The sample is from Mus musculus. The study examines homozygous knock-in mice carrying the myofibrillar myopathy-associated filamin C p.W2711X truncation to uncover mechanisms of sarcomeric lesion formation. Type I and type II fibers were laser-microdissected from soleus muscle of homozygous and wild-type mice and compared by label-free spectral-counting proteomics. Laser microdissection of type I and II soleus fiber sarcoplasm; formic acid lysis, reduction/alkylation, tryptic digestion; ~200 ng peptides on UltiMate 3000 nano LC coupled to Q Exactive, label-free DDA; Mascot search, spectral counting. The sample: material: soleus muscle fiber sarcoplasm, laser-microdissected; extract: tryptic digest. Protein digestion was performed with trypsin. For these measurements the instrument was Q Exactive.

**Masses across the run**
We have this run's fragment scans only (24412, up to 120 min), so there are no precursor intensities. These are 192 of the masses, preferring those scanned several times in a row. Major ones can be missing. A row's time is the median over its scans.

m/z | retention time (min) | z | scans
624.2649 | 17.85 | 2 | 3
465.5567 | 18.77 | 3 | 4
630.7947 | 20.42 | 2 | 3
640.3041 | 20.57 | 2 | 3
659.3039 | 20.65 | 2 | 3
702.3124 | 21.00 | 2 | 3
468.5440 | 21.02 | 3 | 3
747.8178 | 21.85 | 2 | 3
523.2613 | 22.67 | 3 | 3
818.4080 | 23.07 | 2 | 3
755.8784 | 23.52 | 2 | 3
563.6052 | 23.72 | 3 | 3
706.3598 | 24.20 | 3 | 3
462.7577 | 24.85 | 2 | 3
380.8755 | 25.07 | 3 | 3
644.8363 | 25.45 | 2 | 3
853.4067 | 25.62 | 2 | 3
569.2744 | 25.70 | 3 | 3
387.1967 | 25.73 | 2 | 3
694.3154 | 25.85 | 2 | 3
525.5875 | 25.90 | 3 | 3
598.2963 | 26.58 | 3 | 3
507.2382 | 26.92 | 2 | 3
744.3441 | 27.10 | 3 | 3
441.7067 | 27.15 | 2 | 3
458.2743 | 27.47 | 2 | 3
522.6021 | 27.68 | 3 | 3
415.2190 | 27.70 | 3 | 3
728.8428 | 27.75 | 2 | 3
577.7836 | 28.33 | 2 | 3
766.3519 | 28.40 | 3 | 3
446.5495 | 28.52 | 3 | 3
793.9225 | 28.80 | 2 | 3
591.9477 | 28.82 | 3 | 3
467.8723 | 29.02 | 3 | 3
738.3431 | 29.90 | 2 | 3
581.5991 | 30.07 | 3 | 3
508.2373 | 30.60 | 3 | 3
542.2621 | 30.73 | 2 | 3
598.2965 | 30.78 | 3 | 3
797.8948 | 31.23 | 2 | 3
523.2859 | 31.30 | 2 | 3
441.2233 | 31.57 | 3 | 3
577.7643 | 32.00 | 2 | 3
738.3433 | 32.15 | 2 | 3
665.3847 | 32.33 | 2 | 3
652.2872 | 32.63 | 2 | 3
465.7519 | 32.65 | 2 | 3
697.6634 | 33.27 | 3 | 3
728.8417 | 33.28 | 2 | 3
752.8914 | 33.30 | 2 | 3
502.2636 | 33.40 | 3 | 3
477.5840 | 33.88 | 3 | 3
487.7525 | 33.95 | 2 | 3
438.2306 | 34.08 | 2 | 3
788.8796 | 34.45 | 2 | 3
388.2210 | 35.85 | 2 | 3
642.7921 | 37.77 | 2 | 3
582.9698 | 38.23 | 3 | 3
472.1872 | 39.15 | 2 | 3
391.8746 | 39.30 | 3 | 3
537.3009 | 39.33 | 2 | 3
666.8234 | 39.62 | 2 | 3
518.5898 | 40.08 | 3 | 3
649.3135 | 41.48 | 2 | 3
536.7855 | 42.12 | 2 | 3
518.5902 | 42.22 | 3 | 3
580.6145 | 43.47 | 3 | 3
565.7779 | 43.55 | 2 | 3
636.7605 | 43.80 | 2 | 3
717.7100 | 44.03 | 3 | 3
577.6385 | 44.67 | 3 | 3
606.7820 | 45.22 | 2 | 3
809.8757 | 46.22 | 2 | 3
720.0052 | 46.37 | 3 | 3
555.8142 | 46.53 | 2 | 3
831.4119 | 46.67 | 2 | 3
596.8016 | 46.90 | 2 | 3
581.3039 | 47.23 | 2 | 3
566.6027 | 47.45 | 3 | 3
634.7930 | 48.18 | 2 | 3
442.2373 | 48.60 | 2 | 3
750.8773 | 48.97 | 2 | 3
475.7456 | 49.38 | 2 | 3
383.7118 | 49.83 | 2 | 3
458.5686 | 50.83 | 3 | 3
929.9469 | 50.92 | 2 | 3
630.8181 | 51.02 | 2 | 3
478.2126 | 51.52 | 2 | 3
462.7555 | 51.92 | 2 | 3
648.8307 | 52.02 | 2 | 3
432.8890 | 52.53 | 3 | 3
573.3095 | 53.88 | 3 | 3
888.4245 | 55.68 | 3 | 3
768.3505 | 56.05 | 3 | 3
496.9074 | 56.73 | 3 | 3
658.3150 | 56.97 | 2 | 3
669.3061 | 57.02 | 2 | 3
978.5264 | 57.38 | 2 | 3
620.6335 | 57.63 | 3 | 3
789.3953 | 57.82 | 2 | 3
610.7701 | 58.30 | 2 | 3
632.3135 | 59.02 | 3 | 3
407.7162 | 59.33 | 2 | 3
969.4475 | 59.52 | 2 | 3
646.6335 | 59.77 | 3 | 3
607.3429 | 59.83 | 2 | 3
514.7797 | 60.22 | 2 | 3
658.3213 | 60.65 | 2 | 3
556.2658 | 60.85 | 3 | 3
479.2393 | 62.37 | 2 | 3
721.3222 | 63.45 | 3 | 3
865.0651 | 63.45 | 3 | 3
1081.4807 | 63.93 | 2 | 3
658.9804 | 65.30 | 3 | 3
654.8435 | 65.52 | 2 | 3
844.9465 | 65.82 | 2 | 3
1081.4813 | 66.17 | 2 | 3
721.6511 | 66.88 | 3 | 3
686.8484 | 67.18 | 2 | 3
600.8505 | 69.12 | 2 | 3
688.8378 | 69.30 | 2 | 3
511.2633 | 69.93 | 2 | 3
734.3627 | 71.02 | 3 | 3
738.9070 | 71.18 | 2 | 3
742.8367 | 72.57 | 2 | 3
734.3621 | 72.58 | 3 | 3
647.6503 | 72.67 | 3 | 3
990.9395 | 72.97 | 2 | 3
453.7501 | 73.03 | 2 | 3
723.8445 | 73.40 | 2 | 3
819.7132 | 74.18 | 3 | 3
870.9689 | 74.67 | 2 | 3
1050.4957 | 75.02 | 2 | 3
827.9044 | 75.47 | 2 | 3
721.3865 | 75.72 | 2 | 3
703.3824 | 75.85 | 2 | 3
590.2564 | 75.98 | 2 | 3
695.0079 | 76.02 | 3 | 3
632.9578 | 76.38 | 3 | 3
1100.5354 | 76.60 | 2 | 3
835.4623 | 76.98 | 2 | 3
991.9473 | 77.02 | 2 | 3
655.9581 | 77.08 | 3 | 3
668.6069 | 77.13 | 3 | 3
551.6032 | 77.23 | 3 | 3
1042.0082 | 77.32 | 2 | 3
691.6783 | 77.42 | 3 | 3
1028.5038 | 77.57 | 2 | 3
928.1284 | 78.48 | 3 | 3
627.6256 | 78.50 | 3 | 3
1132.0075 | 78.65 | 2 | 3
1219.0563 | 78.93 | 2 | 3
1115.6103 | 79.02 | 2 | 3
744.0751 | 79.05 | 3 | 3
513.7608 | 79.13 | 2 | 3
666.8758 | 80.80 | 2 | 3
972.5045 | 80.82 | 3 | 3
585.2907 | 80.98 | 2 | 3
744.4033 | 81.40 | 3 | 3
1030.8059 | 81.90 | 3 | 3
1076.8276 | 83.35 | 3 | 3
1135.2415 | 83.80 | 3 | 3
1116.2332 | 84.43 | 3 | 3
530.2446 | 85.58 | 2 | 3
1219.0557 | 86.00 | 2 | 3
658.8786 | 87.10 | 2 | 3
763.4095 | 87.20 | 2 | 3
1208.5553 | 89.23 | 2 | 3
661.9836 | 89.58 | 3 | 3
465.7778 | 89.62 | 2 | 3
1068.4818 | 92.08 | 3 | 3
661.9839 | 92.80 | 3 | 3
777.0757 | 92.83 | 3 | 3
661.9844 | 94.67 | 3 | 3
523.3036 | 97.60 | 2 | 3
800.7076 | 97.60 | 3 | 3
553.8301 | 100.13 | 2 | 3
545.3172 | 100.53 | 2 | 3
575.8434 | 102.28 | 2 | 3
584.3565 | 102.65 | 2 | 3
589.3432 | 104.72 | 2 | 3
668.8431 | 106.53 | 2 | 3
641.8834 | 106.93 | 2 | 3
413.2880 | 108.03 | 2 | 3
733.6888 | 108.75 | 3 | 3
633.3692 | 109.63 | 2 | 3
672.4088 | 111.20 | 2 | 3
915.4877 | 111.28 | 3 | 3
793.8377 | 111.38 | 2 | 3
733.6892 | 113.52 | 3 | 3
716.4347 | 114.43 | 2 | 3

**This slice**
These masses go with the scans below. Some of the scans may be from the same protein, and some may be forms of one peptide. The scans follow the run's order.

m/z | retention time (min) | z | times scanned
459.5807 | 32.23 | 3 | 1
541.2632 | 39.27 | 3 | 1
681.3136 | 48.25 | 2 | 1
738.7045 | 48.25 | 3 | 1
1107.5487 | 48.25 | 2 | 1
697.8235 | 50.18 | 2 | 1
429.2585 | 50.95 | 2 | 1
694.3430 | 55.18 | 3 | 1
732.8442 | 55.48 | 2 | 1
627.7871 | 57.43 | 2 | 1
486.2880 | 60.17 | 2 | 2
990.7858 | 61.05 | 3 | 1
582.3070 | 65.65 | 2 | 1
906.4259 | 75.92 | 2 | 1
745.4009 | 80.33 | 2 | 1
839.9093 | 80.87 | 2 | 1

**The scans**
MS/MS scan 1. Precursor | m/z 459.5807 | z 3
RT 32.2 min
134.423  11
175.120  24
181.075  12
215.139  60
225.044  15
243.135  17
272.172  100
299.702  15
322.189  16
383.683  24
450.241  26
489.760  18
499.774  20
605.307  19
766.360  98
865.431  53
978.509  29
Assignments: y1+ (175.120); a2+ (215.139); b2+ (243.135); y2+ (272.172); y6++ (383.683); y8++ (489.760); y6+ (766.360); y7+ (865.431); y8+ (978.509)
Possible peptides: {"LEGVLVNHNEPR": "very strong"}

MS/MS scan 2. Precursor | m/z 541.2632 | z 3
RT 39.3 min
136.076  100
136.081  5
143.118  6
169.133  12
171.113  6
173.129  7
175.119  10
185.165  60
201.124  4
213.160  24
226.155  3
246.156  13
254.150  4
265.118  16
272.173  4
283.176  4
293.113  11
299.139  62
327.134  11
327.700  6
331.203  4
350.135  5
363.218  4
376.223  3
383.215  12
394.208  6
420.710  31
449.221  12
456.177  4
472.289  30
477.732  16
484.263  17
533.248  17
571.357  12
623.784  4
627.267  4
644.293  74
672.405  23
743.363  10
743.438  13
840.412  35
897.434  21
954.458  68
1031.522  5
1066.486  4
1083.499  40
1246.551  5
Assignments: imm. Y (136.076); y1+ (175.119); a2+ (185.165); b2+ (213.160); y2+ (246.156); int(GPV) (254.150); int(YE-CO) (265.118); int(YE) (293.113); int(YY-CO) (299.139); int(YY) (327.134); int(YEG) (350.135); b3+ (376.223); y3+ (383.215); y7++ (420.710); y8++ (449.221); int(YYE) (456.177); y9++ (477.732); y4+ (484.263); y10-H2O++ (533.248); y11++ (623.784); y5-NH3+ (627.267); y5+ (644.293); y6+ (743.363); y7+ (840.412); y8+ (897.434); y9+ (954.458); y10+ (1083.499)
Possible peptides: {"LVYYEGGPVC(+57.02)THAR": "very strong"}

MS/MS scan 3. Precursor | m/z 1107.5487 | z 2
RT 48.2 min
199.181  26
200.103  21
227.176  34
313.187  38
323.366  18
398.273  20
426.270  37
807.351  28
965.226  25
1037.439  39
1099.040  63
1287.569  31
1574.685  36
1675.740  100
Assignments: a2+ (199.181); int(AQ) (200.103); b2+ (227.176); int(LAQ) (313.187); a4+ (398.273); b4+ (426.270); y7+ (807.351); y9+ (1037.439); precursor-NH3++ (1099.040); y11+ (1287.569); y14+ (1574.685); y15+ (1675.740)
Possible peptides: {"ILAQITGTEHLTESENDNTK": "strong"}

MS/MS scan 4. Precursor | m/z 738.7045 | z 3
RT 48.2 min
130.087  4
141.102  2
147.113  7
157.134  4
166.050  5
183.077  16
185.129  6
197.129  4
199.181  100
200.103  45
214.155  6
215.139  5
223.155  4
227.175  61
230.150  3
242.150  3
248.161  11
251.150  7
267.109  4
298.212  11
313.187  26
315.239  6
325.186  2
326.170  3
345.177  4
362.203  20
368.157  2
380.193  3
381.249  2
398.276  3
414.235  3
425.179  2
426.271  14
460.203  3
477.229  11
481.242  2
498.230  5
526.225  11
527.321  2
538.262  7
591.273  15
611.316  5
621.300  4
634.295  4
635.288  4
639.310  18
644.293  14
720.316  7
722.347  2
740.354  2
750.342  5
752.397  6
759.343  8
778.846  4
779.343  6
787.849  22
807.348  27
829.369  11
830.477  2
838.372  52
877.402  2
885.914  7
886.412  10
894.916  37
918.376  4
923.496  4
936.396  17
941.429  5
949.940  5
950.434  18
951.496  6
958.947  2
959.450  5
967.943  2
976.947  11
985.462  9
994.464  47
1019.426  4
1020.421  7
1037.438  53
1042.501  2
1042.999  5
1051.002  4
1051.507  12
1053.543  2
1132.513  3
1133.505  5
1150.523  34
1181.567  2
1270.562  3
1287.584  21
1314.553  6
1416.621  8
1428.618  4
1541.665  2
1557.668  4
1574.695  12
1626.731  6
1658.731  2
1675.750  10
The same neutral mass as scan 3, at another charge and at about the same time. Shared peaks include that scan's b2+, b4+, y7+, y9+, y11+, y14+ and y15+.
Assignments: y1-NH3+ (130.087); y1+ (147.113); int(LA-CO) (157.134); int(LA) (185.129); int(IT-H2O) (197.129); a2+ (199.181); int(AQ) (200.103); int(QI-CO) (214.155); int(IT) (215.139); int(HL-CO) (223.155); b2+ (227.175); y2-H2O+ (230.150); int(QI) (242.150); y2+ (248.161); int(HL) (251.150); int(EH) (267.109); b3+ (298.212); int(LAQ) (313.187); y3-NH3+ (345.177); y3+ (362.203); int(TEH) (368.157); int(EHL) (380.193); a4+ (398.276); int(AQIT) (414.235); int(GTEH) (425.179); b4+ (426.271); y4-NH3+ (460.203); y4+ (477.229); int(TEHL) (481.242); y5+ (591.273); y11-H2O++ (635.288); y11++ (644.293); y6+ (720.316); y13++ (759.343); y14-H2O++ (778.846); y14-NH3++ (779.343); y14++ (787.849); y7+ (807.348); y15-H2O++ (829.369); y15++ (838.372); y16-H2O++ (885.914); y16-H2O++ M+1 (886.412); y16++ (894.916); y8-H2O+ (918.376); y8+ (936.396); y17-H2O++ (949.940); y17-NH3++ (950.434); y17++ (958.947); y18-H2O++ (985.462); y18++ (994.464); y9-H2O+ (1019.426); y9-NH3+ (1020.421); y9+ (1037.438); y19-NH3++ (1042.501); y19-NH3++ M+1 (1042.999); y19++ (1051.002); y10-H2O+ (1132.513); y10-NH3+ (1133.505); y10+ (1150.523); y11-NH3+ (1270.562); y11+ (1287.584); y12+ (1416.621); y14-NH3+ (1557.668); y14+ (1574.695); y15+ (1675.750)
Possible peptides: {"ILAQITGTEHLTESENDNTK": "very strong"}

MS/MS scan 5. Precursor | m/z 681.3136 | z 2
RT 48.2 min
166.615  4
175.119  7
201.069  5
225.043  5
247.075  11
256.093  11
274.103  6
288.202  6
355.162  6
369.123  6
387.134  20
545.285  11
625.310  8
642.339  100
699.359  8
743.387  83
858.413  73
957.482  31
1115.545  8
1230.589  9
Assignments: y1+ (175.119); b2+ (247.075); int(DGT-H2O) (256.093); int(DGT) (274.103); y2+ (288.202); b4-H2O+ (387.134); y4+ (545.285); y5-NH3+ (625.310); y5+ (642.339); y6+ (743.387); y7+ (858.413); y8+ (957.482); y10+ (1115.545); y11+ (1230.589)
Possible peptides: {"MDGTVDTPPC(+57.02)LR": "very strong"}

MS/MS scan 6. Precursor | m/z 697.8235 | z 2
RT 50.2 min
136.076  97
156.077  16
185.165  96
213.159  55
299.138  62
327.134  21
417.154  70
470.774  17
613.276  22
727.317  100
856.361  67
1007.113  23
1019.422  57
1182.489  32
Relative to scan 2, the neutral mass is about 227.14 Da lighter. Recurring here: that scan's b2+. Shifted by that mass: scan 2's y3+ to 156.077 (y1+ here), y5+ to 417.154 (y3+ here), y7+ to 613.276 (y5+ here), y9+ to 727.317 (y7+ here), y10+ to 856.361 (y8+ here).
Assignments: imm. Y (136.076); y1+ (156.077); a2+ (185.165); b2+ (213.159); int(YY-CO) (299.138); int(YY) (327.134); y3+ (417.154); y5+ (613.276); y7+ (727.317); y8+ (856.361); y9+ (1019.422); y10+ (1182.489)
Possible peptides: {"LVYYEGGPVC(+57.02)TH": "very strong"}

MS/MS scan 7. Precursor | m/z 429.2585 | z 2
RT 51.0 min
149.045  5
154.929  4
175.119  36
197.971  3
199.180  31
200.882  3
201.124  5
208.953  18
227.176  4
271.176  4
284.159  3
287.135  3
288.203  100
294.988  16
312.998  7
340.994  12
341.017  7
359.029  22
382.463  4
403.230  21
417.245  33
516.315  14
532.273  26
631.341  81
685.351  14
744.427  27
Assignments: y1+ (175.119); a2+ (199.180); b2+ (227.176); y2-NH3+ (287.135); y3+ (417.245); y4+ (532.273); y5+ (631.341); y6+ (744.427)
Possible peptides: {"ILVDLER": "strong"}

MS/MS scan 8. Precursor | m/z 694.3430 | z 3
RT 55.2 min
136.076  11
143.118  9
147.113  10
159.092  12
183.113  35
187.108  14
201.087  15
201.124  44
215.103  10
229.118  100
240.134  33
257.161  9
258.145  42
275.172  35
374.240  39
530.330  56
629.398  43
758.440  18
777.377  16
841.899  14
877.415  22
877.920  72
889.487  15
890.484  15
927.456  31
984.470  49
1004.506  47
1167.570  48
Assignments: imm. Y (136.076); y1+ (147.113); int(DV-CO) (187.108); int(AE) (201.087); a2+ (201.124); int(DV) (215.103); b2+ (229.118); y2-H2O+ (257.161); y2-NH3+ (258.145); y2+ (275.172); y3+ (374.240); y4+ (530.330); y5+ (629.398); y6+ (758.440); y12++ (777.377); y13++ (841.899); y14++ (877.415); y7+ (889.487); y7+ M+1 (890.484); y16++ (984.470); y8+ (1004.506); y9+ (1167.570)
Possible peptides: {"IDVAEEEKYDMEVK(+27.99)VQK": "strong"}

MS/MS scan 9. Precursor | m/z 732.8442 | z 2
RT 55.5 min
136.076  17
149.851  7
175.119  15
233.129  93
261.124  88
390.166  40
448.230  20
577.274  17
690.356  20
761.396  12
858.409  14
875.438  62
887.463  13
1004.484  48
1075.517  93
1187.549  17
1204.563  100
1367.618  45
Assignments: imm. Y (136.076); y1+ (175.119); a2+ (233.129); b2+ (261.124); b3+ (390.166); y3+ (448.230); y4+ (577.274); y5+ (690.356); y6+ (761.396); y7-NH3+ (858.409); y7+ (875.438); y8+ (1004.484); y9+ (1075.517); y10+ (1204.563); y11+ (1367.618)
Possible peptides: {"PYEAENAIESWR": "very strong"}

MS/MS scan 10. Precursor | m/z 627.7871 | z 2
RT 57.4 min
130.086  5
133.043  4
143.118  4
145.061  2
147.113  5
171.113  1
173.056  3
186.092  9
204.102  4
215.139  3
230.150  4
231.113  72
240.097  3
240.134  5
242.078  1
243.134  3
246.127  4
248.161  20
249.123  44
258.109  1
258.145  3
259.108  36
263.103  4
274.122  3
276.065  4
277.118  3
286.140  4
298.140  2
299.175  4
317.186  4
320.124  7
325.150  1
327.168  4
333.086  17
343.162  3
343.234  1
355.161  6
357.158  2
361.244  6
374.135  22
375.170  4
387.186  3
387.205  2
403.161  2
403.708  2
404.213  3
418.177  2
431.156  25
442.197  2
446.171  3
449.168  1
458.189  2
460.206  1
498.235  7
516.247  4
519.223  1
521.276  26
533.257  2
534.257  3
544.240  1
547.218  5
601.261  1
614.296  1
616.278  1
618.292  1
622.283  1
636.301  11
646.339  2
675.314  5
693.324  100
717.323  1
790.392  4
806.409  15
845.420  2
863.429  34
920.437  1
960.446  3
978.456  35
Assignments: none
Possible peptides: unidentified

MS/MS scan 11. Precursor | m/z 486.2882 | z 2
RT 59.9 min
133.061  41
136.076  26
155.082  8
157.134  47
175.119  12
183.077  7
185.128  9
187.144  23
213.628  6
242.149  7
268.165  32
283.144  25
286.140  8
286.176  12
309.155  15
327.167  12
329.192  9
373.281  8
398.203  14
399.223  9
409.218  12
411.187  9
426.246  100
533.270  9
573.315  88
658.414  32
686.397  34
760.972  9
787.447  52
Assignments: int(PG) (155.082); a2+ (157.134); y1+ (175.119); b2+ (185.128); y4++ (213.628); b3-H2O+ (268.165); b3+ (286.176); y3+ (329.192); y4-NH3+ (409.218); y4+ (426.246); y5+ (573.315); y6+ (686.397); y7+ (787.447)
Possible peptides: {"AITLFPPGR": "very strong"}

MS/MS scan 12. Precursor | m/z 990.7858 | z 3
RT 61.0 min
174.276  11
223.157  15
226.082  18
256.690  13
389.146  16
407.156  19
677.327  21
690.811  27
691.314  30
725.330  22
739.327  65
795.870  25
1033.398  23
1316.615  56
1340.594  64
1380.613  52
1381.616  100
Assignments: b2-H2O+ (226.082); b3-H2O+ (389.146); b3+ (407.156); y5+ (677.327); y12++ (690.811); y12++ M+1 (691.314); b12++ (739.327); b13++ (795.870); b8+ (1033.398); y12-CH4SO+ (1316.615); b11+ (1340.594); y12+ (1380.613)
Possible peptides: {"ENYLSEHC(+57.02)PPLHIPGSM(+15.99)SEVQELC(+57.02)K": "strong"}

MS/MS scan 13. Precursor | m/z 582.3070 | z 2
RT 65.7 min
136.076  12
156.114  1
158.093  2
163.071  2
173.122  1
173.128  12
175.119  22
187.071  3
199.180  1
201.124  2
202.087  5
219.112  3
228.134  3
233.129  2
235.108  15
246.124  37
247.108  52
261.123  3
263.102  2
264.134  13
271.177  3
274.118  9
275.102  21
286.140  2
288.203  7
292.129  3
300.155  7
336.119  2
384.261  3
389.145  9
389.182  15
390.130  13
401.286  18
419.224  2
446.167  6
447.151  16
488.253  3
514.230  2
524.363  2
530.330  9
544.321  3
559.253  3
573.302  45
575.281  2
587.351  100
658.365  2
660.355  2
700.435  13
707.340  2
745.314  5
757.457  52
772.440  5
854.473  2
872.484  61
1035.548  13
Assignments: imm. Y (136.076); y1-NH3+ (158.093); y1+ (175.119); int(GE) (187.071); int(GLG) (228.134); a2+ (264.134); y2-NH3+ (271.177); b2-H2O+ (274.118); b2-NH3+ (275.102); int(DGL) (286.140); y2+ (288.203); b2+ (292.129); int(LGE) (300.155); int(YDG) (336.119); y3-NH3+ (384.261); b3-H2O+ (389.145); b3-NH3+ (390.130); y3+ (401.286); b4-H2O+ (446.167); b4-NH3+ (447.151); y4+ (530.330); b5-H2O+ (559.253); precursor-H2O++ (573.302); y5+ (587.351); y6+ (700.435); b7-H2O+ (745.314); y7+ (757.457); y8-H2O+ (854.473); y8+ (872.484); y9+ (1035.548)
Possible peptides: {"QYDGLGELLR": "very strong"}

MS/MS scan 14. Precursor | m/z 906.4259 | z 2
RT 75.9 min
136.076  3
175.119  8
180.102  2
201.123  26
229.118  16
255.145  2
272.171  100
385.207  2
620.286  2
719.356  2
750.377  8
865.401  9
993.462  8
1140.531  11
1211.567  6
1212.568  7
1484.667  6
Assignments: imm. Y (136.076); y1+ (175.119); a2+ (201.123); b2+ (229.118); y2-NH3+ (255.145); y2+ (272.171); b4+ (385.207); y6+ (750.377); y7+ (865.401); y8+ (993.462); y9+ (1140.531); y10+ (1211.567); y10+ M+1 (1212.568); y13+ (1484.667)
Possible peptides: {"DIVGSEAFQDYVTDPR": "very strong"}

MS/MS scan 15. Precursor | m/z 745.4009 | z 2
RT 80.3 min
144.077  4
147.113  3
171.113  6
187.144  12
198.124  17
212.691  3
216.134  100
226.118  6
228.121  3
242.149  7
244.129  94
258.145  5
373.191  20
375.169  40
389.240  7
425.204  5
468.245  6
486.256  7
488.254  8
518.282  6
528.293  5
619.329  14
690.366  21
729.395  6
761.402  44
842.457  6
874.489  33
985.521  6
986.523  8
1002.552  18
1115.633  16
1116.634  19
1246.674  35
Assignments: y1+ (147.113); a2+ (216.134); b2-H2O+ (226.118); int(LQ) (242.149); b2+ (244.129); y2-H2O+ (258.145); int(MLQ) (373.191); b3+ (375.169); y3+ (389.240); b4+ (488.254); y4+ (518.282); y5+ (619.329); y6+ (690.366); b6+ (729.395); y7+ (761.402); y8+ (874.489); y9-NH3+ (985.521); y9+ (1002.552); y10+ (1115.633); y10+ M+1 (1116.634); y11+ (1246.674)
Possible peptides: {"(+57.02)-SVMLQIAATELEK": "moderate"}

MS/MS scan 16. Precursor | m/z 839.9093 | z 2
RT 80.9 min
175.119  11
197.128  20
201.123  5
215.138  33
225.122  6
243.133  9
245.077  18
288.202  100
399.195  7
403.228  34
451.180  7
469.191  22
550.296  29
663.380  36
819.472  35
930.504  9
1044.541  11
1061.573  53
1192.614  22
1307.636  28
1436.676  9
Assignments: y1+ (175.119); a2+ (215.138); b2-H2O+ (225.122); b2+ (243.133); int(ED) (245.077); y2+ (288.202); int(NQK(+27.99)) (399.195); y3+ (403.228); b4-H2O+ (469.191); y4+ (550.296); y5+ (663.380); y6+ (819.472); y7-NH3+ (930.504); y8-NH3+ (1044.541); y8+ (1061.573); y9+ (1192.614); y10+ (1307.636); y11+ (1436.676)
Possible peptides: {"ELEDMNQK(+27.99)LFDLR": "strong"}

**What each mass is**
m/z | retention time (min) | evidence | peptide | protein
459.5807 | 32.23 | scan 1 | LEGVLVNHNEPR | Mypn
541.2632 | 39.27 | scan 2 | LVYYEGGPVC(+57.02)THAR | Ryr1
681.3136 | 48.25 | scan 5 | MDGTVDTPPC(+57.02)LR | Ryr1
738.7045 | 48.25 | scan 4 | ILAQITGTEHLTESENDNTK | Pdlim5 (or a close relative)
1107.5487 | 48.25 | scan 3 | ILAQITGTEHLTESENDNTK | Pdlim5 (or a close relative)
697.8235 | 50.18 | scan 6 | LVYYEGGPVC(+57.02)TH | Ryr1
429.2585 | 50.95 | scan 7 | ILVDLER | -
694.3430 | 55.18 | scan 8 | IDVAEEEKYDMEVK(+27.99)VQK | Tnni2
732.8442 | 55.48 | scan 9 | PYEAENAIESWR | Capza2
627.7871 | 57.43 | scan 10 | unlabelled | -
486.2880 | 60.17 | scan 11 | AITLFPPGR | Ryr1
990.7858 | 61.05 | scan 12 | ENYLSEHC(+57.02)PPLHIPGSM(+15.99)SEVQELC(+57.02)K | Tnni2
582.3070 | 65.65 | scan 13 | QYDGLGELLR | Ryr1
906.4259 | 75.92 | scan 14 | DIVGSEAFQDYVTDPR | Ryr1
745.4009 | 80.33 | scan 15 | (+57.02)-SVMLQIAATELEK (uncertain) | Tnni2, if the peptide is right
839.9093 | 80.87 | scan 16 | ELEDMNQK(+27.99)LFDLR | Tnni2

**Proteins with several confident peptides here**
- Scans 2, 5, 6, 11, 13 and 14: 6 peptides of Ryanodine receptor 1 (Ryr1, E9PZQ0). These scans cover residues 245-258, 1261-1272, 1745-1753, 2128-2137 and 4073-4088 of its 5035 residues.
- Scans 8, 12 and 16: 3 peptides of Troponin I, fast skeletal muscle (Tnni2, P13412). These scans cover residues 42-66, 72-88 and 92-104 of its 182 residues. Scan 15 may belong here too.